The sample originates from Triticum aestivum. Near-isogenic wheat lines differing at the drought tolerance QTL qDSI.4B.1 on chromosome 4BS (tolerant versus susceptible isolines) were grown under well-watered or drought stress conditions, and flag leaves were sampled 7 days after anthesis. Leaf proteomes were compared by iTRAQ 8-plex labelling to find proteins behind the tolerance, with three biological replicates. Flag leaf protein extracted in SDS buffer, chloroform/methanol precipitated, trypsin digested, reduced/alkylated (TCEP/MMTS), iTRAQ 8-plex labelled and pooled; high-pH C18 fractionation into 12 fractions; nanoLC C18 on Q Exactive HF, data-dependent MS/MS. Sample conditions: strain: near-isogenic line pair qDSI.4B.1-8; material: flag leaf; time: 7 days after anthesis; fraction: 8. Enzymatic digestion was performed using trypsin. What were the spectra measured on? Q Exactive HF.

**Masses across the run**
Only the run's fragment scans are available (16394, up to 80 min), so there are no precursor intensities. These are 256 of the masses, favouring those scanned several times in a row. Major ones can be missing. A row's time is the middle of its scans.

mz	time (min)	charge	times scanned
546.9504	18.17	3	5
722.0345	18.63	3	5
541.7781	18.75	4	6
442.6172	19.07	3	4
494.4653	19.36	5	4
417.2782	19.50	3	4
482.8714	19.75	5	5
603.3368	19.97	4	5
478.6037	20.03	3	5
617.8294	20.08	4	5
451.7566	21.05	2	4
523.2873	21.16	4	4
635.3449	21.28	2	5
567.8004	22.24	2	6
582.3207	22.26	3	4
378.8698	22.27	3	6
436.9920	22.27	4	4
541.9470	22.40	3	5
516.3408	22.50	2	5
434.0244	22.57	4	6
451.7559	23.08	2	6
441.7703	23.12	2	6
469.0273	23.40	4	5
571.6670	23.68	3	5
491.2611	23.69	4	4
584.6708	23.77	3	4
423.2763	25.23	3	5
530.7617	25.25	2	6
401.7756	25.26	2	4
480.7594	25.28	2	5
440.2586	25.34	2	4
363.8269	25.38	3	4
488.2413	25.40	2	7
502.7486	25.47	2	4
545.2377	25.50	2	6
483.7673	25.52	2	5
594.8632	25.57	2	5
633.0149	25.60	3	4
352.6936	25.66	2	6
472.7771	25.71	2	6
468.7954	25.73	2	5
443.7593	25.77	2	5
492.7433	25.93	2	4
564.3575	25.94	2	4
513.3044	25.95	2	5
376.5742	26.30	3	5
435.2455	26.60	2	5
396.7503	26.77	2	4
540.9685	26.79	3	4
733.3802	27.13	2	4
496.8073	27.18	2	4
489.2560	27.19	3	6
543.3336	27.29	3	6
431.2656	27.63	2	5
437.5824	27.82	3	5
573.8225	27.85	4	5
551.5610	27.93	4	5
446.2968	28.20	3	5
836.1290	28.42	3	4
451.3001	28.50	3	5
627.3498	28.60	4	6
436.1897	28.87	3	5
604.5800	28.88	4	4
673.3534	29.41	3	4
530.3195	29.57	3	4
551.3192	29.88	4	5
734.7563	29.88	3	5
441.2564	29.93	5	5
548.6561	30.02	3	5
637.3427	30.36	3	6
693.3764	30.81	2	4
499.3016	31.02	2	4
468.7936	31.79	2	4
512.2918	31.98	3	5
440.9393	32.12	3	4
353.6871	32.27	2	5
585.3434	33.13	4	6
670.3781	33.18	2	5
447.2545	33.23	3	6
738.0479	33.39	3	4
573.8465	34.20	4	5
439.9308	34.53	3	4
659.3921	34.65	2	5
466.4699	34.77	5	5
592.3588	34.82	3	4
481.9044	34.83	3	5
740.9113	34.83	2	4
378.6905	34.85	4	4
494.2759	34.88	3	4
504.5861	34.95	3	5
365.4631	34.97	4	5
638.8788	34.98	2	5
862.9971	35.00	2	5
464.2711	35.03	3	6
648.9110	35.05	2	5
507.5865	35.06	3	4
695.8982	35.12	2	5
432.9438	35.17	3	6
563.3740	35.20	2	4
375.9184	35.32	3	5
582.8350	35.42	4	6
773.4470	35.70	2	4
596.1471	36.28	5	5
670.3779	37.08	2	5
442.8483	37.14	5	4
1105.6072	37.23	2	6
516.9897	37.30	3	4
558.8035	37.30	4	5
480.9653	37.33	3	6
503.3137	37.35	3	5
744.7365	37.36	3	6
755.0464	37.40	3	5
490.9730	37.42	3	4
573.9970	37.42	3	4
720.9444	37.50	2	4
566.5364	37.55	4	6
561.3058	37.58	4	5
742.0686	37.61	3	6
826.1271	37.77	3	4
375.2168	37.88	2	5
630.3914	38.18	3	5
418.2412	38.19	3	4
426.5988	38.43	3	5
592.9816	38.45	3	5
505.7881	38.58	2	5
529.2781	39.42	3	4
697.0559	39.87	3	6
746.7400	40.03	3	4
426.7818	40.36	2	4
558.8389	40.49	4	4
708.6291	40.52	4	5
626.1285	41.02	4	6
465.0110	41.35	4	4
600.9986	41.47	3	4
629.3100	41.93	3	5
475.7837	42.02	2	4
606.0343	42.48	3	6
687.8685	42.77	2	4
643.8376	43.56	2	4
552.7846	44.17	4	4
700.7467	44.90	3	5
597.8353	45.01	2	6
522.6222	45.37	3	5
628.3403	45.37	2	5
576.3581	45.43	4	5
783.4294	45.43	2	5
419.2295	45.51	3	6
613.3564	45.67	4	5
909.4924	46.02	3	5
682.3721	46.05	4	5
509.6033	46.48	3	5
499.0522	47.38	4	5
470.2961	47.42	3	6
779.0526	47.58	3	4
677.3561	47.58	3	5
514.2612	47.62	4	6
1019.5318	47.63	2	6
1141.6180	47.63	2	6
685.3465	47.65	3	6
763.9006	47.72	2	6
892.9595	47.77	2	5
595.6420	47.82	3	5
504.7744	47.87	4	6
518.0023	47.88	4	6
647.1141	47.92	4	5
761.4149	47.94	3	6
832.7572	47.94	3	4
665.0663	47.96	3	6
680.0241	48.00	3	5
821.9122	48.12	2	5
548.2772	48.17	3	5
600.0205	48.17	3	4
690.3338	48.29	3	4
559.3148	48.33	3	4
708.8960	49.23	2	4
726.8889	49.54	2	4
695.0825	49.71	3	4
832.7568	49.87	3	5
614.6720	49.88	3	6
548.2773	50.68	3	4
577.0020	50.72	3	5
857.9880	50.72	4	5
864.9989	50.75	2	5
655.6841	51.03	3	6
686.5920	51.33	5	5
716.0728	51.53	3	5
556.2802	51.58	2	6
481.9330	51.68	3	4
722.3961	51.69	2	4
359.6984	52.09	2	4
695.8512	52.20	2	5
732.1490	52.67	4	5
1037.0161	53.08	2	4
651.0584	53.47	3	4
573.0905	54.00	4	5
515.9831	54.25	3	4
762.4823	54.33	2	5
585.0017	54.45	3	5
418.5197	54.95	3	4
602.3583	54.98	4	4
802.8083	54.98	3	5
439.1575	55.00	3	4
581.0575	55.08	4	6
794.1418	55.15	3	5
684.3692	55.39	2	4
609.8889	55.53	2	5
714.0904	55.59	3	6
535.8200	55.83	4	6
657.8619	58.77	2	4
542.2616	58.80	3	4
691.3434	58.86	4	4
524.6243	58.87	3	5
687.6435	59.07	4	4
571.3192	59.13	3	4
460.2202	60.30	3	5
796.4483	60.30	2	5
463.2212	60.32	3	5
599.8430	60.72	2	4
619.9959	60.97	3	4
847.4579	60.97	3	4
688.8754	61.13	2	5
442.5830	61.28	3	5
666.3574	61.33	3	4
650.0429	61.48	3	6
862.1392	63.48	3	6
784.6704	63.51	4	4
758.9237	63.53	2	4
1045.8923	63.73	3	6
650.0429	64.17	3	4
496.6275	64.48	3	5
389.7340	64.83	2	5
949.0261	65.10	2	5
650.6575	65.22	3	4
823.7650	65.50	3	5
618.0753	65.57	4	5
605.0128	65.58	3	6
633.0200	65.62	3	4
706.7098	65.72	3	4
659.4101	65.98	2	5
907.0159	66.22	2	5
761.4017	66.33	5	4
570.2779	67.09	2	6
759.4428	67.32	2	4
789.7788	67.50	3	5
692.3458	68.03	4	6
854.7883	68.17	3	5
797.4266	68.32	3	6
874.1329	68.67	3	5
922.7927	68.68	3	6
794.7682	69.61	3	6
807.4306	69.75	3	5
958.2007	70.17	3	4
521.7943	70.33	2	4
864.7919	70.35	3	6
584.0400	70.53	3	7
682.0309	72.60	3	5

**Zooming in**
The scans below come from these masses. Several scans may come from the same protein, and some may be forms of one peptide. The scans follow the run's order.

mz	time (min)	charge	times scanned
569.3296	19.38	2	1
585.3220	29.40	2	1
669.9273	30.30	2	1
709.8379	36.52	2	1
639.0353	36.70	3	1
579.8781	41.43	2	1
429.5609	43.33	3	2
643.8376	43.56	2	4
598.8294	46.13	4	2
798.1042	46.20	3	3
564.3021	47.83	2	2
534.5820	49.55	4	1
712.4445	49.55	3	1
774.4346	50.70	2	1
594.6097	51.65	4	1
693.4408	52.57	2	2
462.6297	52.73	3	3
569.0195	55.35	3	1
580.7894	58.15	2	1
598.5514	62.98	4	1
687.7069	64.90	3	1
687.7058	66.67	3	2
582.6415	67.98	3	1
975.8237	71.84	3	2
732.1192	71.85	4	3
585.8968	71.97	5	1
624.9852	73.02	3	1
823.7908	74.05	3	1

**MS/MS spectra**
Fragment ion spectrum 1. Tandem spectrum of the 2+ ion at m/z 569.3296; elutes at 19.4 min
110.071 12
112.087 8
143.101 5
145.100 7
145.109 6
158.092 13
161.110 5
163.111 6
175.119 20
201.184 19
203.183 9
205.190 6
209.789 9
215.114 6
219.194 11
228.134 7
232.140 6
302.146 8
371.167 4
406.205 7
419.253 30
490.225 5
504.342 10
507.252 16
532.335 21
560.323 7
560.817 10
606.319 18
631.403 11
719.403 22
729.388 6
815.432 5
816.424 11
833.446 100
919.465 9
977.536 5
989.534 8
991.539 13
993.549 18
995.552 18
Identified fragments:
mz,ion
175.119,y1 +R
232.140,y2 +G
406.205,y4 +SS
507.252,y5 +T
606.319,y6 +V
719.403,y7 +L
419.253,b1 +[+304.2054]-N
532.335,b2 +L
631.403,b3 +V
158.092,y1-NH3
215.114,y2-NH3
302.146,y3-NH3
490.225,y5-NH3
504.342,a2
560.323,parent-H2O++
560.817,parent-NH3++
112.087,immonium R-NH3
Likeliest peptide: [+304.2054]-NLVTSSGR
Estimated confidence: 99%
From: 4-alpha-glucanotransferase (LOC123051688, A0A3B6D7R2)

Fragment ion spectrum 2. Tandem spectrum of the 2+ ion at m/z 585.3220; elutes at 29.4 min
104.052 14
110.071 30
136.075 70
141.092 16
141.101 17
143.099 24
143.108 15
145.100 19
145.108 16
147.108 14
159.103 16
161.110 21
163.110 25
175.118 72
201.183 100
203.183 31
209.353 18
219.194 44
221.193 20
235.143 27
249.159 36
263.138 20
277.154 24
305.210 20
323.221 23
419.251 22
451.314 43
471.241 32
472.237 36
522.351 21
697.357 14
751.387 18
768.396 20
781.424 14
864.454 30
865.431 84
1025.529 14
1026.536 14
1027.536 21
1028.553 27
Identified fragments:
mz,ion
175.118,y1 +R
751.387,y6
419.251,b1 +[+304.2054]-N
697.357,b3 +FM
768.396,b4 +A
104.052,immonium M
305.210,tag ion
Likeliest peptide: [+304.2054]-NFMAVQR
Estimated confidence: 90%
From: Protein transport protein Sec24-like (CAMPLR22A2D_LOCUS123, A0A9R1EM34)

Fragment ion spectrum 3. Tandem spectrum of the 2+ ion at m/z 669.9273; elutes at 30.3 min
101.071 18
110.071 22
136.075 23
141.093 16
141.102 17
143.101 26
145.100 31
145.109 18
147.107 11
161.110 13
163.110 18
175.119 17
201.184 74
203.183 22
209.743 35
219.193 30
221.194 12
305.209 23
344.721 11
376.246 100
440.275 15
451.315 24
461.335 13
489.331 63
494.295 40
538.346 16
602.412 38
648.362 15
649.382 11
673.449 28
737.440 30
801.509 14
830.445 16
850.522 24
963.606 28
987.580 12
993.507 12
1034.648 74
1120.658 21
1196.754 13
Identified fragments:
mz,ion
451.315,y1 +K[+304.2054]
538.346,y2 +S
737.440,y4 +AQ
850.522,y5 +L
963.606,y6 +L
376.246,b1 +[+304.2054]-A
489.331,b2 +L
602.412,b3 +L
673.449,b4 +A
801.509,b5 +Q
649.382,y3-NH3
461.335,a2
101.071,immonium Q
305.209,tag ion
Likeliest peptide: [+304.2054]-ALLAQSK[+304.2054]
Estimated confidence: 99%
From: PX domain-containing protein (LOC123069756, A0A3B5Y6X8)

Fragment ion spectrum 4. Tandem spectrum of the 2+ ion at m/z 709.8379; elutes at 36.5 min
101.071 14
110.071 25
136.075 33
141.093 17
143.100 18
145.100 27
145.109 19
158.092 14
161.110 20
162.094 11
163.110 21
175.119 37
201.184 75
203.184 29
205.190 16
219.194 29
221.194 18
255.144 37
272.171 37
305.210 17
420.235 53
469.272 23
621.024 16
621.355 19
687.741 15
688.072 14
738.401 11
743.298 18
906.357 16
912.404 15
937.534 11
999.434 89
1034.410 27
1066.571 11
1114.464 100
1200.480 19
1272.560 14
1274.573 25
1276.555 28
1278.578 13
Identified fragments:
mz,ion
175.119,y1 +R
272.171,y2 +P
912.404,y7
999.434,y8 +S
420.235,b1 +[+304.2054]-D
743.298,b4 +SSC[+45.9877]
906.357,b5 +Y
1034.410,b6 +Q
158.092,y1-NH3
255.144,y2-NH3
101.071,immonium Q
136.075,immonium Y
305.210,tag ion
Likeliest peptide: [+304.2054]-DSSC[+45.9877]YQLPR
Estimated confidence: 99%
From: Protein transport protein Sec24-like (CAMPLR22A2D_LOCUS123, A0A9R1EM34)

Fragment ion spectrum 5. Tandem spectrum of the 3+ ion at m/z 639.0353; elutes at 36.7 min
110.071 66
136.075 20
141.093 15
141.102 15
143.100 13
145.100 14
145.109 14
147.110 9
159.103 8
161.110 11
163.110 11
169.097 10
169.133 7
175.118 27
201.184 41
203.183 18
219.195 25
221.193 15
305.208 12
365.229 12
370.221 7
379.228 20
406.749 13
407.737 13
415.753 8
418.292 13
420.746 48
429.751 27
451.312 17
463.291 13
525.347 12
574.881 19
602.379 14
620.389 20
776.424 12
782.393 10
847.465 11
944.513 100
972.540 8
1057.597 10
Identified fragments:
mz,ion
175.118,y1 +R
776.424,y7
847.465,y8 +A
944.513,y9 +P
1057.597,y10 +I
418.292,b1 +[+304.2054]-L
620.389,b3 +TT
379.228,b4++ +H
429.751,b5++ +T
602.379,b3-H2O
370.221,b4-H2O++
420.746,b5-H2O++
141.102,int(PA-CO)
169.097,int(PA)
110.071,immonium H
Likeliest peptide: [+304.2054]-LTTHTIPASQSLVSR
Estimated confidence: 99%
From: Protein transport protein Sec24-like (CAMPLR22A2D_LOCUS123, A0A9R1EM34)

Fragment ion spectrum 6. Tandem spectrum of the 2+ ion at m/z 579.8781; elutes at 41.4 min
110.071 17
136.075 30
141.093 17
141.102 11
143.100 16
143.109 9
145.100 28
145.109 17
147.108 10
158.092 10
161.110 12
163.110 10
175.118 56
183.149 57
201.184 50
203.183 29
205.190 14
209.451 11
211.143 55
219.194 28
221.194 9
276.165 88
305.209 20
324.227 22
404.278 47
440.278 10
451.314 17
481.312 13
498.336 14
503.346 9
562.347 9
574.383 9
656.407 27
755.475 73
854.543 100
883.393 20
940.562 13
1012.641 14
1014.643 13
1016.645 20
Identified fragments:
mz,ion
175.118,y1 +R
498.336,y4 +PLI
656.407,y6 +AS
755.475,y7 +V
404.278,b1 +[+304.2054]-V
503.346,b2 +V
574.383,b3 +A
158.092,y1-NH3
481.312,y4-NH3
324.227,int(PLI)
305.209,tag ion
Likeliest peptide: [+304.2054]-VVASPLIR
Estimated confidence: 95%
From: PsbP C-terminal domain-containing protein (CFC21_048438, A0A9R1K282)

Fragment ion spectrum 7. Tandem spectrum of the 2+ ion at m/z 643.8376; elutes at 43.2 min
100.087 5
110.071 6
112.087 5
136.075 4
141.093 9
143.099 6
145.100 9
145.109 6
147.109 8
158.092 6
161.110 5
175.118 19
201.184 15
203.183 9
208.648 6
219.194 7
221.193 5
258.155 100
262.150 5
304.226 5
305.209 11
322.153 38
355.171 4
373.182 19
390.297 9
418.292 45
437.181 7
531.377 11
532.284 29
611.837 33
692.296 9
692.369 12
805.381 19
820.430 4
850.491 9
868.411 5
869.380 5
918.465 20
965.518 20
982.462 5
Identified fragments:
mz,ion
175.118,y1 +R
322.153,y2 +M[+15.9949]
437.181,y3 +N[+0.9840]
869.380,y7
418.292,b1 +[+304.2054]-I
531.377,b2 +I
850.491,b5 +GFD
965.518,b6 +N[+0.9840]
158.092,y1-NH3
258.155,y2-CH4SO
373.182,y3-CH4SO
692.296,y6-CH4SO
805.381,y7-CH4SO
390.297,a1
611.837,parent-CH4SO++
112.087,immonium R-NH3
305.209,tag ion
Likeliest peptide: [+304.2054]-IIGFDN[+0.9840]M[+15.9949]R
Estimated confidence: 99%
From: Ribulose bisphosphate carboxylase small subunit, chloroplastic 3 (RBCS3, P07398)

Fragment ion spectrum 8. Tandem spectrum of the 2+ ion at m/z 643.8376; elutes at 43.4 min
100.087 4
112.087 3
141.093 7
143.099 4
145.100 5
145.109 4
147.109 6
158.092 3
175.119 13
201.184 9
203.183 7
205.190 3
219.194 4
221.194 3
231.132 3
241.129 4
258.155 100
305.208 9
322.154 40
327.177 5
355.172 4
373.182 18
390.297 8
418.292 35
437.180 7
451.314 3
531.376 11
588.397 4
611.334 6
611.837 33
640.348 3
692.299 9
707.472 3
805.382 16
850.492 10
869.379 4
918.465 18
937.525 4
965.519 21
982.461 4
The same precursor as scan 7 and at about the same time. Recurring here: that scan's b1, b2, b5, b6, y1, y2, y3 and y7.
Identified fragments:
mz,ion
175.119,y1 +R
322.154,y2 +M[+15.9949]
437.180,y3 +N[+0.9840]
869.379,y7
418.292,b1 +[+304.2054]-I
531.376,b2 +I
588.397,b3 +G
850.492,b5 +FD
965.519,b6 +N[+0.9840]
158.092,y1-NH3
258.155,y2-CH4SO
373.182,y3-CH4SO
692.299,y6-CH4SO
805.382,y7-CH4SO
390.297,a1
937.525,a6
611.837,parent-CH4SO++
112.087,immonium R-NH3
Likeliest peptide: [+304.2054]-IIGFDN[+0.9840]M[+15.9949]R
Estimated confidence: 99%
From: Ribulose bisphosphate carboxylase small subunit, chloroplastic 3 (RBCS3, P07398)

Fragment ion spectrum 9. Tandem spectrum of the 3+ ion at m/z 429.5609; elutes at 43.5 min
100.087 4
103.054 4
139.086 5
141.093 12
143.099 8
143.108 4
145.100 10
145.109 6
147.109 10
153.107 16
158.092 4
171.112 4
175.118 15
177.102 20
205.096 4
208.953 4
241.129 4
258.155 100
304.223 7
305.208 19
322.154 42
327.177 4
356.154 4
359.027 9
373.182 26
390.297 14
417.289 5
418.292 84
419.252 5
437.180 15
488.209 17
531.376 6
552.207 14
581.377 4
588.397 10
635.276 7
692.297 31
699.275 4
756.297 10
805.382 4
The same neutral mass as scan 7, in a different charge state and at about the same time. Recurring here: scan 7's b1, b2, y1, y2 and y3.
Identified fragments:
mz,ion
175.118,y1 +R
322.154,y2 +M[+15.9949]
437.180,y3 +N[+0.9840]
552.207,y4 +D
699.275,y5 +F
756.297,y6 +G
418.292,b1 +[+304.2054]-I
531.376,b2 +I
588.397,b3 +G
158.092,y1-NH3
258.155,y2-CH4SO
373.182,y3-CH4SO
488.209,y4-CH4SO
635.276,y5-CH4SO
692.297,y6-CH4SO
805.382,y7-CH4SO
390.297,a1
Likeliest peptide: [+304.2054]-IIGFDN[+0.9840]M[+15.9949]R
Estimated confidence: 99%
From: Ribulose bisphosphate carboxylase small subunit, chloroplastic 3 (RBCS3, P07398)

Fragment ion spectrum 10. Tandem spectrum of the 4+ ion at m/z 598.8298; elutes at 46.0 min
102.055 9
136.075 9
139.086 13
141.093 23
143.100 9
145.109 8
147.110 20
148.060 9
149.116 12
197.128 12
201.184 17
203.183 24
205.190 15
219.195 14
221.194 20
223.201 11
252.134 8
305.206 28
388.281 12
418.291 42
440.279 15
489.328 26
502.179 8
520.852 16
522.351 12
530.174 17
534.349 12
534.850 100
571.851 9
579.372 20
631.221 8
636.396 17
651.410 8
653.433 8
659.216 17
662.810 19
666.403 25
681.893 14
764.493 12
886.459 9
Identified fragments:
mz,ion
522.351,y2 +K[+304.2054]A
579.372,y3 +G
666.403,y4 +S
662.810,y10++
418.291,b1 +[+304.2054]-I
489.328,b2 +A
636.396,b3 +F
534.850,b4++ +K[+304.2054]
651.410,b7-H2O++
252.134,int(PPG)
102.055,immonium E
Likeliest peptide: [+304.2054]-IAFK[+304.2054]PPGC[+45.9877]EESGK[+304.2054]A
Estimated confidence: 99%
From: Ribulose bisphosphate carboxylase small subunit, chloroplastic 3 (RBCS3, P07398)

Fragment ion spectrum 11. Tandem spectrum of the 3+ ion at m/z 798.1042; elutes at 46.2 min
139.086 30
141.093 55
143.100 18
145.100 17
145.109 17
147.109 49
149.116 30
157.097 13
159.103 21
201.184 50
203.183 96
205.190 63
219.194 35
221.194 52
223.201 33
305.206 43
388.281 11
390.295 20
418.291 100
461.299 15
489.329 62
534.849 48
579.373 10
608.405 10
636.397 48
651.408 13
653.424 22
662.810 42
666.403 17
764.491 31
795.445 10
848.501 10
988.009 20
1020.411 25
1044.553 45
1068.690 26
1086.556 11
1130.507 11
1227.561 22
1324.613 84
Same neutral mass as scan 10, at another charge and at about the same time. The peaks in common include that scan's b1, b2, b3, b4++, y3, y4 and y10++.
Identified fragments:
mz,ion
579.373,y3 +GK[+304.2054]A
666.403,y4 +S
795.445,y5 +E
1130.507,y8 +GC[+45.9877]E
1227.561,y9 +P
1324.613,y10 +P
662.810,y10++
988.009,y13++ +AFK[+304.2054]
418.291,b1 +[+304.2054]-I
489.329,b2 +A
636.397,b3 +F
1068.690,b4 +K[+304.2054]
534.849,b4++
651.408,b7-H2O++
390.295,a1
608.405,a3
Likeliest peptide: [+304.2054]-IAFK[+304.2054]PPGC[+45.9877]EESGK[+304.2054]A
Estimated confidence: 99%
From: Ribulose bisphosphate carboxylase small subunit, chloroplastic 3 (RBCS3, P07398)

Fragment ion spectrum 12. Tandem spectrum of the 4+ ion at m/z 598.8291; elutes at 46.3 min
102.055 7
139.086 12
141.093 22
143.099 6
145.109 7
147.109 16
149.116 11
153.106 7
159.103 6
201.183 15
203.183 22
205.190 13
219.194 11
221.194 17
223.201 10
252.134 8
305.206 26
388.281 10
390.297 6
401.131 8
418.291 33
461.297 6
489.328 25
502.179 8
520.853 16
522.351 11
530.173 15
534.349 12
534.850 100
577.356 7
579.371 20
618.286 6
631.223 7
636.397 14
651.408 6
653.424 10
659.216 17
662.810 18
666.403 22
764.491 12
The same precursor as scan 10 and at about the same time. The peaks in common include scan 10's b1, b2, b3, b4++, y2, y3, y4 and y10++.
Identified fragments:
mz,ion
522.351,y2 +K[+304.2054]A
579.371,y3 +G
666.403,y4 +S
662.810,y10++
418.291,b1 +[+304.2054]-I
489.328,b2 +A
636.397,b3 +F
534.850,b4++ +K[+304.2054]
651.408,b7-H2O++
390.297,a1
252.134,int(PPG)
530.173,int(PPGC[+45.9877]E)
577.356,int(SGK[+304.2054])
102.055,immonium E
Likeliest peptide: [+304.2054]-IAFK[+304.2054]PPGC[+45.9877]EESGK[+304.2054]A
Estimated confidence: 90%
From: Ribulose bisphosphate carboxylase small subunit, chloroplastic 3 (RBCS3, P07398)

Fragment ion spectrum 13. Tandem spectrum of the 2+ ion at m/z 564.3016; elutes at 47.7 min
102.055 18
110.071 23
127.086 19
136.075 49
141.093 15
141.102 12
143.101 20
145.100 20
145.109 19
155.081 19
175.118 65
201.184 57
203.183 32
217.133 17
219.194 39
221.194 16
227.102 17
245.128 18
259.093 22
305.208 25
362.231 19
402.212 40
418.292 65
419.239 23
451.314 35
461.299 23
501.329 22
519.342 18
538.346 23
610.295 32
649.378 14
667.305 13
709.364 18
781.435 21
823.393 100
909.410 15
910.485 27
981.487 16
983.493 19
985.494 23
Identified fragments:
mz,ion
175.118,y1 +R
419.239,y3 +PF
667.305,y5 +C[+45.9877]V
362.231,b1 +[+304.2054]-G
461.299,b2 +V
610.295,b3 +C[+45.9877]
709.364,b4 +V
402.212,y3-NH3
Likeliest peptide: [+304.2054]-GVC[+45.9877]VPFR
Estimated confidence: 98%
From: Protein kinase domain-containing protein (LOC123096362, A0A3B6JFM1)

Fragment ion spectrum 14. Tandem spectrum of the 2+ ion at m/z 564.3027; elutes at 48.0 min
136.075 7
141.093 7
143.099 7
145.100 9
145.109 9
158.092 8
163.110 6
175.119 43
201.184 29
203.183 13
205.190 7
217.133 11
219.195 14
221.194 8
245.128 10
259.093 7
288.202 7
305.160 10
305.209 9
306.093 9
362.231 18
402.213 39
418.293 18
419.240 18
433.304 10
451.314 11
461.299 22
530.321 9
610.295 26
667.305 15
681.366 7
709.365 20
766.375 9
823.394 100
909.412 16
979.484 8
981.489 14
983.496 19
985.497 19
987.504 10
The same precursor as scan 13 and at about the same time. Shared peaks include scan 13's b1, b2, b3, b4, y1, y3 and y5.
Identified fragments:
mz,ion
175.119,y1 +R
419.240,y3 +PF
667.305,y5 +C[+45.9877]V
766.375,y6 +V
362.231,b1 +[+304.2054]-G
461.299,b2 +V
610.295,b3 +C[+45.9877]
709.365,b4 +V
158.092,y1-NH3
305.160,y2-NH3
402.213,y3-NH3
433.304,a2
681.366,a4
Likeliest peptide: [+304.2054]-GVC[+45.9877]VPFR
Estimated confidence: 99%
From: Protein kinase domain-containing protein (LOC123096362, A0A3B6JFM1)

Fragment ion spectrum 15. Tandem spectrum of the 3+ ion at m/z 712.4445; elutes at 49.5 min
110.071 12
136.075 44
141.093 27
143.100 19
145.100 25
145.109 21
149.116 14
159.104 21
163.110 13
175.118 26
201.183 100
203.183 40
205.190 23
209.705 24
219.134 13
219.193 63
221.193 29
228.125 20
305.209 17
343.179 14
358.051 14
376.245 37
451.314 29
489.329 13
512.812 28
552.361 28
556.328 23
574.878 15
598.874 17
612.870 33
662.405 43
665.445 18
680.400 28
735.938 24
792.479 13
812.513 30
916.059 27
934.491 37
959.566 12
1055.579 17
Identified fragments:
mz,ion
451.314,y1 +K[+304.2054]
552.361,y2 +T
665.445,y3 +L
812.513,y4 +F
512.812,b4++
556.328,b5++ +S
612.870,b6++ +L
662.405,b7++ +V
735.938,b8++ +F
792.479,b9++ +L
305.209,tag ion
Likeliest peptide: [+304.2054]-TAK[+304.2054]DSLVFLTK[+304.2054]
Estimated confidence: 98%
From: Carboxypeptidase (CFC21_096496, A0A9R1LSI9)

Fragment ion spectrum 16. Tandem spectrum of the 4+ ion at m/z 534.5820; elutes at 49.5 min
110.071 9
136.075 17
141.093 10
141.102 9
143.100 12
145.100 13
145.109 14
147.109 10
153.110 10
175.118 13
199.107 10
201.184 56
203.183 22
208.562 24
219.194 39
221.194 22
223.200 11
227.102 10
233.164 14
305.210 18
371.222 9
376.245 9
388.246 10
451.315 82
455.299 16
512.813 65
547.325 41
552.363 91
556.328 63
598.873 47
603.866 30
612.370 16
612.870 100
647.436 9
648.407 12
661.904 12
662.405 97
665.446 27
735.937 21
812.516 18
The same neutral mass as scan 15, at another charge and at about the same time. Shared peaks include that scan's b5++, b6++, b7++, b8++, y1, y2, y3 and y4.
Identified fragments:
mz,ion
451.315,y1 +K[+304.2054]
552.363,y2 +T
665.446,y3 +L
812.516,y4 +F
455.299,b3++ +[+304.2054]-TAK[+304.2054]
512.813,b4++ +D
556.328,b5++ +S
612.870,b6++ +L
662.405,b7++ +V
735.937,b8++ +F
647.436,y3-H2O
547.325,b5-H2O++
603.866,b6-H2O++
305.210,tag ion
Likeliest peptide: [+304.2054]-TAK[+304.2054]DSLVFLTK[+304.2054]
Estimated confidence: 99%
From: Carboxypeptidase (CFC21_096496, A0A9R1LSI9)

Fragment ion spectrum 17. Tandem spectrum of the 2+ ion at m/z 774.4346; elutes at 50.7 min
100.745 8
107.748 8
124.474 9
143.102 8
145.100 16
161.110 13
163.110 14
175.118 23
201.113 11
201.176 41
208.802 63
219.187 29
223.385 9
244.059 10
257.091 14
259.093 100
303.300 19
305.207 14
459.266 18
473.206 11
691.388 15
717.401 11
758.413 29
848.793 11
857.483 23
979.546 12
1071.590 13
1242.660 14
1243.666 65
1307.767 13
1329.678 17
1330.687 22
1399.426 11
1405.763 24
Identified fragments: none made
Likeliest peptide: no confident match

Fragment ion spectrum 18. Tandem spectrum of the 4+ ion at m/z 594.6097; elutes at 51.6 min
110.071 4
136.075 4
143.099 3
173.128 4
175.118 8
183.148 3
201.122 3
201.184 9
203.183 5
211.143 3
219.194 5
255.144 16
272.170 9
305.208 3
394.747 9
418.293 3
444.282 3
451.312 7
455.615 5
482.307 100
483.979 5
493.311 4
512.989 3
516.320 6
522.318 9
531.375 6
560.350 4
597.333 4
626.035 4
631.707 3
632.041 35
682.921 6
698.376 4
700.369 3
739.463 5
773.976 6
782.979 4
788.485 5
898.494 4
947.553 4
Identified fragments:
mz,ion
175.118,y1 +R
272.170,y2 +P
482.307,y4 +PL
597.333,y5 +D
698.376,y6 +T
898.494,y8 +SL
788.485,b4
394.747,b4++
682.921,b7++ +K[+304.2054]SG
455.615,b7+++
739.463,b8++ +L
493.311,b8+++
782.979,b9++ +S
522.318,b9+++
947.553,b12++ +LTD
632.041,b12+++
255.144,y2-NH3
773.976,b9-H2O++
173.128,int(LS-CO)
183.148,int(PL-CO)
201.122,int(LS)
211.143,int(PL)
305.208,tag ion
Likeliest peptide: [+304.2054]-RVLDK[+304.2054]SGLSLTDPLPR
Estimated confidence: 99%
From: phosphoribosylformylglycinamidine cyclo-ligase (CFC21_080678, A0A9R1L3F3)

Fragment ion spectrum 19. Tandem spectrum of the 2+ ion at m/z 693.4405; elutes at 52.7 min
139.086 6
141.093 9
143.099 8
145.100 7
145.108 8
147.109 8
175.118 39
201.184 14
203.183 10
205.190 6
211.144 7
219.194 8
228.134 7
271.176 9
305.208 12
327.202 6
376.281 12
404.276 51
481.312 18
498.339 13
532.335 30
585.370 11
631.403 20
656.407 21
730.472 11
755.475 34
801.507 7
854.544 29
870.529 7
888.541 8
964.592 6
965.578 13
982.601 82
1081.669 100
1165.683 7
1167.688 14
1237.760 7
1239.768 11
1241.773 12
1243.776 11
Against scan 6, the neutral mass is about 227.12 Da heavier. The peaks in common include scan 6's b1, y1, y4, y6 and y7. Moved by the same mass: scan 6's b2 to 730.472 (b4 here), b3 to 801.507 (b5 here).
Identified fragments:
mz,ion
175.118,y1 +R
498.339,y4 +PLI
585.370,y5 +S
656.407,y6 +A
755.475,y7 +V
854.544,y8 +V
982.601,y9 +Q
404.276,b1 +[+304.2054]-V
532.335,b2 +Q
631.403,b3 +V
730.472,b4 +V
801.507,b5 +A
888.541,b6 +S
271.176,y2-NH3
481.312,y4-NH3
964.592,y9-H2O
965.578,y9-NH3
870.529,b6-H2O
376.281,a1
211.144,int(PL)
228.134,int(QV)
327.202,int(QVV)
Likeliest peptide: [+304.2054]-VQVVASPLIR
Estimated confidence: 99%
From: PsbP C-terminal domain-containing protein (CFC21_048438, A0A9R1K282)

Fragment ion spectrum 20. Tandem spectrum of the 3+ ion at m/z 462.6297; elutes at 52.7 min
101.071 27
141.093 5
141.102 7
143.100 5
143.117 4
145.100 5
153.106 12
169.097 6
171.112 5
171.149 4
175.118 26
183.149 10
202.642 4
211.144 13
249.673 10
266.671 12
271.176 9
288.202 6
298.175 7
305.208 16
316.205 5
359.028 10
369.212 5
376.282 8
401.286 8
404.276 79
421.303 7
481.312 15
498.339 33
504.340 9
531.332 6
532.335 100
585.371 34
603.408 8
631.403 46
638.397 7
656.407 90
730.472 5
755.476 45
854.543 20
Same neutral mass as scan 19, in a different charge state and at about the same time. Shared peaks include scan 19's b3, b4, y1, y4, y5, y6, y7 and y8.
Identified fragments:
mz,ion
175.118,y1 +R
288.202,y2 +I
401.286,y3 +L
498.339,y4 +P
249.673,y4++
585.371,y5 +S
656.407,y6 +A
755.476,y7 +V
854.543,y8 +V
404.276,b1 +[+304.2054]-V
532.335,b2 +Q
631.403,b3 +V
730.472,b4 +V
271.176,y2-NH3
481.312,y4-NH3
638.397,y6-H2O
376.282,a1
504.340,a2
603.408,a3
143.117,int(VA-CO)
171.112,int(VA)
183.149,int(PL-CO)
211.144,int(PL)
298.175,int(SPL)
369.212,int(ASPL)
101.071,immonium Q
Likeliest peptide: [+304.2054]-VQVVASPLIR
Estimated confidence: 99%
From: PsbP C-terminal domain-containing protein (CFC21_048438, A0A9R1K282)

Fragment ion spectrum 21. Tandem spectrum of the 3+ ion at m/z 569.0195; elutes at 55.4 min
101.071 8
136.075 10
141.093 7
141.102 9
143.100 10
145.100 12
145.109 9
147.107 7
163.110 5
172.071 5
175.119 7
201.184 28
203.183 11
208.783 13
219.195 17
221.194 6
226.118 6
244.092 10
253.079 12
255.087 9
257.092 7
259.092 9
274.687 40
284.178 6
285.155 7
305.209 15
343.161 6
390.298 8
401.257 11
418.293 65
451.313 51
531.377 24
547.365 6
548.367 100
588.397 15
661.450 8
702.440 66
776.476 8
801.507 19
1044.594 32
Identified fragments:
mz,ion
451.313,y1 +K[+304.2054]
548.367,y2 +P
274.687,y2++
661.450,y3 +L
776.476,y4 +D
418.293,b1 +[+304.2054]-I
531.377,b2 +L
588.397,b3 +G
702.440,b4 +N
801.507,b5 +V
1044.594,b7 +QD
390.298,a1
172.071,int(GN)
244.092,int(QD)
285.155,int(LGN)
343.161,int(VQD)
101.071,immonium Q
305.209,tag ion
Likeliest peptide: [+304.2054]-ILGNVQDLPK[+304.2054]
Estimated confidence: 99%
From: non-specific serine/threonine protein kinase (CFC21_008612, A0A9R1ISN0)

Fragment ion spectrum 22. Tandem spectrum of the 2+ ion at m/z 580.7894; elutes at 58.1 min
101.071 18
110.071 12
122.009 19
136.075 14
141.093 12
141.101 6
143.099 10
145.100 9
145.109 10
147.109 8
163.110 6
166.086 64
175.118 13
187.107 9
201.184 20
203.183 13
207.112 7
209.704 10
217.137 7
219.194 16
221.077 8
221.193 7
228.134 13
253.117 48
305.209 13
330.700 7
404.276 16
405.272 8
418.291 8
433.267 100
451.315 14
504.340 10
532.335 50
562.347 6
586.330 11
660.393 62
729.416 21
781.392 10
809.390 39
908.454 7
Identified fragments:
mz,ion
166.086,y1 +F
253.117,y2 +S
433.267,b1 +[+304.2054]-Q
532.335,b2 +V
660.393,b3 +Q
809.390,b4 +C[+45.9877]
908.454,b5 +V
405.272,a1
504.340,a2
781.392,a4
187.107,int(VS)
228.134,int(VQ)
101.071,immonium Q
305.209,tag ion
Likeliest peptide: [+304.2054]-QVQC[+45.9877]VSF
Estimated confidence: 99%
From: Ribulose bisphosphate carboxylase small subunit, chloroplastic 3 (RBCS3, P07398) (or a close relative)

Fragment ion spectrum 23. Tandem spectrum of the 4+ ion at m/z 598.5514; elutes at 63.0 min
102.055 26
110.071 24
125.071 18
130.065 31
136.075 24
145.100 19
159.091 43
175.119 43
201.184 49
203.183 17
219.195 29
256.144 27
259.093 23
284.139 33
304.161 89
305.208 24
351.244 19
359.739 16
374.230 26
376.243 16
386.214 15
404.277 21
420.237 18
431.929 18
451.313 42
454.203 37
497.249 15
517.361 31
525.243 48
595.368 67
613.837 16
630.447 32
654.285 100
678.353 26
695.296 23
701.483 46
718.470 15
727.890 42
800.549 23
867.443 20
Identified fragments:
mz,ion
175.119,y1 +R
304.161,y2 +E
695.296,y5 +FED
613.837,y7++ +VK[+304.2054]
678.353,y8++ +E
727.890,y9++ +V
454.203,b1 +[+304.2054]-C[+45.9877]
525.243,b2 +A
654.285,b3 +E
497.249,a2
102.055,immonium E
159.091,immonium W
Likeliest peptide: [+304.2054]-C[+45.9877]AEPWVEVK[+304.2054]FEDER
Estimated confidence: 99%
From: PsbP C-terminal domain-containing protein (CFC21_048438, A0A9R1K282)
Another precursor seems to contribute: [+304.2054]-VLIAVADNVGSK[+304.2054], 3+, precursor 598.70. Ions: y1 451.313, b2 517.361, y3 595.368, b3 630.447, b4 701.483, b5 800.549

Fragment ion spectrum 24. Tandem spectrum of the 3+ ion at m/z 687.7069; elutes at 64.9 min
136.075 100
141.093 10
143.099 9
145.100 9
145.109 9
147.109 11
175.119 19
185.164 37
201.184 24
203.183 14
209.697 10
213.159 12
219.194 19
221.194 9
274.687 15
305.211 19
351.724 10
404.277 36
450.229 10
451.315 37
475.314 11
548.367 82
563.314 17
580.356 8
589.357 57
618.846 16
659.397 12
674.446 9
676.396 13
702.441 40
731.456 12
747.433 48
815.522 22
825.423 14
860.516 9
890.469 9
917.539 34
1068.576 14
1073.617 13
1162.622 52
Identified fragments:
mz,ion
451.315,y1 +K[+304.2054]
548.367,y2 +P
274.687,y2++
825.423,y4 +C[+45.9877]Q
404.277,b1 +[+304.2054]-V
475.314,b2 +A
589.357,b3 +N
702.441,b4 +I
815.522,b5 +L
1073.617,b8 +SGN
659.397,y3-NH3
674.446,a4
136.075,immonium Y
305.211,tag ion
Likeliest peptide: [+304.2054]-VANILSGNYC[+45.9877]QPK[+304.2054]
Estimated confidence: 99%
From: PsbP C-terminal domain-containing protein (CFC21_048438, A0A9R1K282)

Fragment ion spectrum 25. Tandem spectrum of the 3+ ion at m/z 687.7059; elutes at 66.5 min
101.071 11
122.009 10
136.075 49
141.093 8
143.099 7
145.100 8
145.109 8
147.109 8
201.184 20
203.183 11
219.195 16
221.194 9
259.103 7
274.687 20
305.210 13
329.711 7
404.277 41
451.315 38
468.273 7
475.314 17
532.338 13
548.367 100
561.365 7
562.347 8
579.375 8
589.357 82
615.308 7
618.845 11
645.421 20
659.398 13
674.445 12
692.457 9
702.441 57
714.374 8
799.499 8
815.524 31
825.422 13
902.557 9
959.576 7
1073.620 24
Same precursor as scan 24, but 2 min later. Recurring here: that scan's b3, b4, b5, b8, y1, y2, y2++ and y4.
Identified fragments:
mz,ion
451.315,y1 +K[+304.2054]
548.367,y2 +P
274.687,y2++
825.422,y4 +C[+45.9877]Q
404.277,b1 +[+304.2054]-V
475.314,b2 +A
589.357,b3 +N
702.441,b4 +I
815.524,b5 +L
902.557,b6 +S
959.576,b7 +G
1073.620,b8 +N
659.398,y3-NH3
561.365,a3
674.445,a4
259.103,int(SGN)
101.071,immonium Q
136.075,immonium Y
305.210,tag ion
Likeliest peptide: [+304.2054]-VANILSGNYC[+45.9877]QPK[+304.2054]
Estimated confidence: 99%
From: PsbP C-terminal domain-containing protein (CFC21_048438, A0A9R1K282)

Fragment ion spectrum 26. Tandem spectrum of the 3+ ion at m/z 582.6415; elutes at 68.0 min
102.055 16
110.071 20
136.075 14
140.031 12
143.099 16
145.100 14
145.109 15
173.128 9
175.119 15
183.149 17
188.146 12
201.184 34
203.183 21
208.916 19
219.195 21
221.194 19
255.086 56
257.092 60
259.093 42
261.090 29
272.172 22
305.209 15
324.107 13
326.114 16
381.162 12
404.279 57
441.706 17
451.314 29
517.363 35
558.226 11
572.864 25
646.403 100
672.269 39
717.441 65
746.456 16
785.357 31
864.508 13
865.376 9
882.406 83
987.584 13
Identified fragments:
mz,ion
175.119,y1 +R
272.172,y2 +P
558.226,y4 +C[+45.9877]H
672.269,y5 +N
785.357,y6 +L
882.406,y7 +P
441.706,y7++
404.279,b1 +[+304.2054]-V
517.363,b2 +L
646.403,b3 +E
717.441,b4 +A
864.508,b5 +F
865.376,y7-NH3
102.055,immonium E
110.071,immonium H
Likeliest peptide: [+304.2054]-VLEAFPLNC[+45.9877]HPR
Estimated confidence: 99%
From: Protein transport protein Sec24-like (CAMPLR22A2D_LOCUS123, A0A9R1EM34)

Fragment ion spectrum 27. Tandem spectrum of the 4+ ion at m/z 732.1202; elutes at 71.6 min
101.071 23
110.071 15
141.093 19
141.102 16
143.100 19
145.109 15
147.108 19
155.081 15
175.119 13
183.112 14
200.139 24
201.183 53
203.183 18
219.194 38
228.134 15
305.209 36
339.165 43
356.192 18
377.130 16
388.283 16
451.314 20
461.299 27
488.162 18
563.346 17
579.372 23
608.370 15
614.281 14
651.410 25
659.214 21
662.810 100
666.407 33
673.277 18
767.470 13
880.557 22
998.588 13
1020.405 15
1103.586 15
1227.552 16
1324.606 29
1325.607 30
Compared with scan 11, this peptide measures about 533.16 Da heavier. Shared peaks include scan 11's y3, y4, y9, y10 and y10++.
Identified fragments:
mz,ion
579.372,y3 +GK[+304.2054]A
666.407,y4 +S
1227.552,y9
614.281,y9++
1324.606,y10 +P
662.810,y10++
228.134,b2 +QV
356.192,b3 +Q
339.165,b3-NH3
488.162,b4-NH3
673.277,b6-H2O
101.071,a1
200.139,a2
377.130,int(VQC[+45.9877])
651.410,int(AFK[+304.2054])
659.214,int(PPGC[+45.9877]EE)
305.209,tag ion
1325.607,y10 isotope
Likeliest peptide: QVQC[+45.9877]VSFIAFK[+304.2054]PPGC[+45.9877]EESGK[+304.2054]A
Estimated confidence: 90%
From: Ribulose bisphosphate carboxylase small subunit, chloroplastic 3 (RBCS3, P07398)

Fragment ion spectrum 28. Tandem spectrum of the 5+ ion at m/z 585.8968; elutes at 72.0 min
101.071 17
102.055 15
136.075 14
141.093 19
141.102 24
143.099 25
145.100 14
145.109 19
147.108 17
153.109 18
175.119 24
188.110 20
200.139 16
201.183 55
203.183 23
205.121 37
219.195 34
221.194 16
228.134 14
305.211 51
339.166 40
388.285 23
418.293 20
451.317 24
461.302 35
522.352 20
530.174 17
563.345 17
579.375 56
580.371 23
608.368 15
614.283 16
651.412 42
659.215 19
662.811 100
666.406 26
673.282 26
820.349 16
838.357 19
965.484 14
The same neutral mass as scan 27, in a different charge state and at about the same time. Recurring here: scan 27's b2, y3, y4, y9++ and y10++.
Identified fragments:
mz,ion
522.352,y2 +K[+304.2054]A
579.375,y3 +G
666.406,y4 +S
614.283,y9++
662.811,y10++ +P
228.134,b2 +QV
838.357,b7
339.166,b3-NH3
673.282,b6-H2O
820.349,b7-H2O
101.071,a1
200.139,a2
530.174,int(PPGC[+45.9877]E)
651.412,int(AFK[+304.2054])
659.215,int(PPGC[+45.9877]EE)
102.055,immonium E
305.211,tag ion
Likeliest peptide: QVQC[+45.9877]VSFIAFK[+304.2054]PPGC[+45.9877]EESGK[+304.2054]A
Estimated confidence: 90%
From: Ribulose bisphosphate carboxylase small subunit, chloroplastic 3 (RBCS3, P07398)

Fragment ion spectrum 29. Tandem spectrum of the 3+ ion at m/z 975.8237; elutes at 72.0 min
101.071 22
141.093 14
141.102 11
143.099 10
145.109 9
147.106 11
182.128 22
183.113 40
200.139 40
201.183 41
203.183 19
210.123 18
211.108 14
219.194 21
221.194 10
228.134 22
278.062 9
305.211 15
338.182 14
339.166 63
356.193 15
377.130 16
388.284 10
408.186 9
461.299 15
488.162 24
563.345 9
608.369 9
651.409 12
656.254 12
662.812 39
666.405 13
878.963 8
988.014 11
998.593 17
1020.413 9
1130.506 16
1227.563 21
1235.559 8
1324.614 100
The same neutral mass as scan 28, at another charge and at about the same time. Recurring here: that scan's b2, y4 and y10++.
Identified fragments:
mz,ion
666.405,y4
1130.506,y8
1227.563,y9 +P
1324.614,y10 +P
662.812,y10++
878.963,y11++ +K[+304.2054]
988.014,y13++ +AF
228.134,b2 +QV
356.193,b3 +Q
210.123,b2-H2O
211.108,b2-NH3
338.182,b3-H2O
339.166,b3-NH3
488.162,b4-NH3
101.071,a1
200.139,a2
278.062,int(QC[+45.9877])
377.130,int(VQC[+45.9877])
651.409,int(AFK[+304.2054])
305.211,tag ion
Likeliest peptide: QVQC[+45.9877]VSFIAFK[+304.2054]PPGC[+45.9877]EESGK[+304.2054]A
Estimated confidence: 90%
From: Ribulose bisphosphate carboxylase small subunit, chloroplastic 3 (RBCS3, P07398)

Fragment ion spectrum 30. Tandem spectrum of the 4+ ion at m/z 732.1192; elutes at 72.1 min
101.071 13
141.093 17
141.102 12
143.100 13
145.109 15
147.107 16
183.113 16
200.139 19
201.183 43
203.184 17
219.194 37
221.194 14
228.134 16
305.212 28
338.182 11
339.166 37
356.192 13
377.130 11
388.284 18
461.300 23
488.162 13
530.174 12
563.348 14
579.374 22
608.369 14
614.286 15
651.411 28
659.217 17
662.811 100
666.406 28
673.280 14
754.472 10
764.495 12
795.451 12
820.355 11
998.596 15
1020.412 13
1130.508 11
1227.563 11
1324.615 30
Same neutral mass as scan 28, in a different charge state and at about the same time. Shared peaks include scan 28's b2, y3, y4, y9++ and y10++.
Identified fragments:
mz,ion
579.374,y3 +GK[+304.2054]A
666.406,y4 +S
795.451,y5 +E
1130.508,y8 +GC[+45.9877]E
1227.563,y9 +P
614.286,y9++
1324.615,y10 +P
662.811,y10++
228.134,b2 +QV
356.192,b3 +Q
338.182,b3-H2O
339.166,b3-NH3
488.162,b4-NH3
673.280,b6-H2O
101.071,a1
200.139,a2
377.130,int(VQC[+45.9877])
530.174,int(PPGC[+45.9877]E)
651.411,int(AFK[+304.2054])
659.217,int(PPGC[+45.9877]EE)
764.495,int(IAFK[+304.2054])
305.212,tag ion
Likeliest peptide: QVQC[+45.9877]VSFIAFK[+304.2054]PPGC[+45.9877]EESGK[+304.2054]A
Estimated confidence: 90%
From: Ribulose bisphosphate carboxylase small subunit, chloroplastic 3 (RBCS3, P07398)

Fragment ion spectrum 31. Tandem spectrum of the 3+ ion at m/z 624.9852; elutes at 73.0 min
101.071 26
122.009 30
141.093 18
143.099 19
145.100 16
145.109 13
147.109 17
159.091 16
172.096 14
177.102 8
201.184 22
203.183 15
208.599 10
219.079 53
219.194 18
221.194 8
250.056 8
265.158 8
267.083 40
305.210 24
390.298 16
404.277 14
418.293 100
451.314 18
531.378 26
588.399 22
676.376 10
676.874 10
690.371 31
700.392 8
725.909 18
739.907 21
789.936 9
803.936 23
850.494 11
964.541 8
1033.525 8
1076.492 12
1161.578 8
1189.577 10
Against scan 9, the neutral mass is about 586.27 Da heavier. Recurring here: scan 9's b1, b2 and b3.
Identified fragments:
mz,ion
267.083,y2 +C[+45.9877]V
418.293,b1 +[+304.2054]-I
531.378,b2 +I
588.399,b3 +G
850.494,b5 +FD
964.541,b6 +N
690.371,b9++ +MRQ
739.907,b10++ +V
803.936,b11++ +Q
390.298,a1
101.071,immonium Q
305.210,tag ion
Likeliest peptide: [+304.2054]-IIGFDNMRQVQC[+45.9877]V
Estimated confidence: 99%
From: Ribulose bisphosphate carboxylase small subunit, chloroplastic 3 (RBCS3, P07398)

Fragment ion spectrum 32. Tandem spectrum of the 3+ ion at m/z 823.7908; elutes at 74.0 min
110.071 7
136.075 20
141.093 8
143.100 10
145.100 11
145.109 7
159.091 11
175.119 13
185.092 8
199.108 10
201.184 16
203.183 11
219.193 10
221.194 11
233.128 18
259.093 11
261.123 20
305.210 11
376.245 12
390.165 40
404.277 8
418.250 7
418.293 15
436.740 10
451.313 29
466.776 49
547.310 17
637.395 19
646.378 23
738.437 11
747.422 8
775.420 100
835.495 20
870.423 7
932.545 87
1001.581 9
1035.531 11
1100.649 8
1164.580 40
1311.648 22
Identified fragments:
mz,ion
451.313,y1 +K[+304.2054]
637.395,y2 +W
738.437,y3 +T
835.495,y4 +P
418.250,y4++
932.545,y5 +P
466.776,y5++
376.245,b1 +[+304.2054]-A
547.310,b3 +GN
646.378,b4 +V
775.420,b5 +E
1035.531,b7 +PY
1164.580,b8 +E
1311.648,b9 +F
747.422,a5
199.108,int(PT)
233.128,int(PY-CO)
261.123,int(PY)
390.165,int(EPY)
136.075,immonium Y
159.091,immonium W
305.210,tag ion
Likeliest peptide: [+304.2054]-AGNVEPYEFILPPTWK[+304.2054]
Estimated confidence: 99%
From: PsbP C-terminal domain-containing protein (CFC21_048438, A0A9R1K282)

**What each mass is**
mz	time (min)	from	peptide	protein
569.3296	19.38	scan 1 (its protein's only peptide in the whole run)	[+304.2054]-NLVTSSGR	4-alpha-glucanotransferase (A0A3B6D7R2) (rests on one peptide)
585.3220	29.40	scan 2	[+304.2054]-NFMAVQR	Protein transport protein Sec24-like (A0A9R1EM34)
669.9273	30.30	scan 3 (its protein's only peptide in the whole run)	[+304.2054]-ALLAQSK[+304.2054]	PX domain-containing protein (A0A3B5Y6X8) (rests on one peptide)
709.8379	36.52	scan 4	[+304.2054]-DSSC[+45.9877]YQLPR	Protein transport protein Sec24-like (A0A9R1EM34)
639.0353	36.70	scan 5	[+304.2054]-LTTHTIPASQSLVSR	Protein transport protein Sec24-like (A0A9R1EM34)
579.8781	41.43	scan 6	[+304.2054]-VVASPLIR	PsbP C-terminal domain-containing protein (A0A9R1K282)
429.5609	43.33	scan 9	[+304.2054]-IIGFDN[+0.9840]M[+15.9949]R	RBCS3
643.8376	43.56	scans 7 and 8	[+304.2054]-IIGFDN[+0.9840]M[+15.9949]R	RBCS3
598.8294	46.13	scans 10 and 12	[+304.2054]-IAFK[+304.2054]PPGC[+45.9877]EESGK[+304.2054]A	RBCS3
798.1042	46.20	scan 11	[+304.2054]-IAFK[+304.2054]PPGC[+45.9877]EESGK[+304.2054]A	RBCS3
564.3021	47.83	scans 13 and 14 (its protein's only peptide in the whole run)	[+304.2054]-GVC[+45.9877]VPFR	Protein kinase domain-containing protein (A0A3B6JFM1) (rests on one peptide)
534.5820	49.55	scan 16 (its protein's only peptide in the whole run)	[+304.2054]-TAK[+304.2054]DSLVFLTK[+304.2054]	Carboxypeptidase (A0A9R1LSI9) (rests on one peptide)
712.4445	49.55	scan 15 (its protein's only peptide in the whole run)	[+304.2054]-TAK[+304.2054]DSLVFLTK[+304.2054]	Carboxypeptidase (A0A9R1LSI9) (rests on one peptide)
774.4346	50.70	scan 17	unknown	-
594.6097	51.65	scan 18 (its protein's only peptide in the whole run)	[+304.2054]-RVLDK[+304.2054]SGLSLTDPLPR	phosphoribosylformylglycinamidine cyclo-ligase (A0A9R1L3F3) (rests on one peptide)
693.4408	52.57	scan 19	[+304.2054]-VQVVASPLIR	PsbP C-terminal domain-containing protein (A0A9R1K282)
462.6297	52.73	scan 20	[+304.2054]-VQVVASPLIR	PsbP C-terminal domain-containing protein (A0A9R1K282)
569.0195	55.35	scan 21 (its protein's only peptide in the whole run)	[+304.2054]-ILGNVQDLPK[+304.2054]	non-specific serine/threonine protein kinase (A0A9R1ISN0) (rests on one peptide)
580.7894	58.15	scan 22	[+304.2054]-QVQC[+45.9877]VSF	RBCS3 (or a close relative)
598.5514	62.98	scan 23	[+304.2054]-C[+45.9877]AEPWVEVK[+304.2054]FEDER	PsbP C-terminal domain-containing protein (A0A9R1K282)
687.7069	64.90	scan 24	[+304.2054]-VANILSGNYC[+45.9877]QPK[+304.2054]	PsbP C-terminal domain-containing protein (A0A9R1K282)
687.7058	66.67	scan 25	[+304.2054]-VANILSGNYC[+45.9877]QPK[+304.2054]	PsbP C-terminal domain-containing protein (A0A9R1K282)
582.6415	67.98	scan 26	[+304.2054]-VLEAFPLNC[+45.9877]HPR	Protein transport protein Sec24-like (A0A9R1EM34)
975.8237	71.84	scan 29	QVQC[+45.9877]VSFIAFK[+304.2054]PPGC[+45.9877]EESGK[+304.2054]A	RBCS3
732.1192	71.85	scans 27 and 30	QVQC[+45.9877]VSFIAFK[+304.2054]PPGC[+45.9877]EESGK[+304.2054]A	RBCS3
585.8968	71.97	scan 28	QVQC[+45.9877]VSFIAFK[+304.2054]PPGC[+45.9877]EESGK[+304.2054]A	RBCS3
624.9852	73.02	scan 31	[+304.2054]-IIGFDNMRQVQC[+45.9877]V	RBCS3
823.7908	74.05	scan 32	[+304.2054]-AGNVEPYEFILPPTWK[+304.2054]	PsbP C-terminal domain-containing protein (A0A9R1K282)

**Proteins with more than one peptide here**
- Scans 2, 4, 5 and 26: 4 peptides of Protein transport protein Sec24-like (CAMPLR22A2D_LOCUS123, A0A9R1EM34). These scans cover residues 323-334, 338-352, 989-995 and 1001-1009 of its 1052 residues.
- Scans 6, 19, 20, 23, 24, 25 and 32: 5 peptides of PsbP C-terminal domain-containing protein (CFC21_048438, A0A9R1K282). These scans cover residues 109-124, 128-154 and 158-167 of its 271 residues.
- Scans 7, 8, 9, 10, 11, 12, 22, 27, 28, 29, 30 and 31: 5 peptides of Ribulose bisphosphate carboxylase small subunit, chloroplastic 3 (RBCS3, P07398). These scans cover residues 85-113 of its 113 residues. 1 of the peptides could also come from a close relative.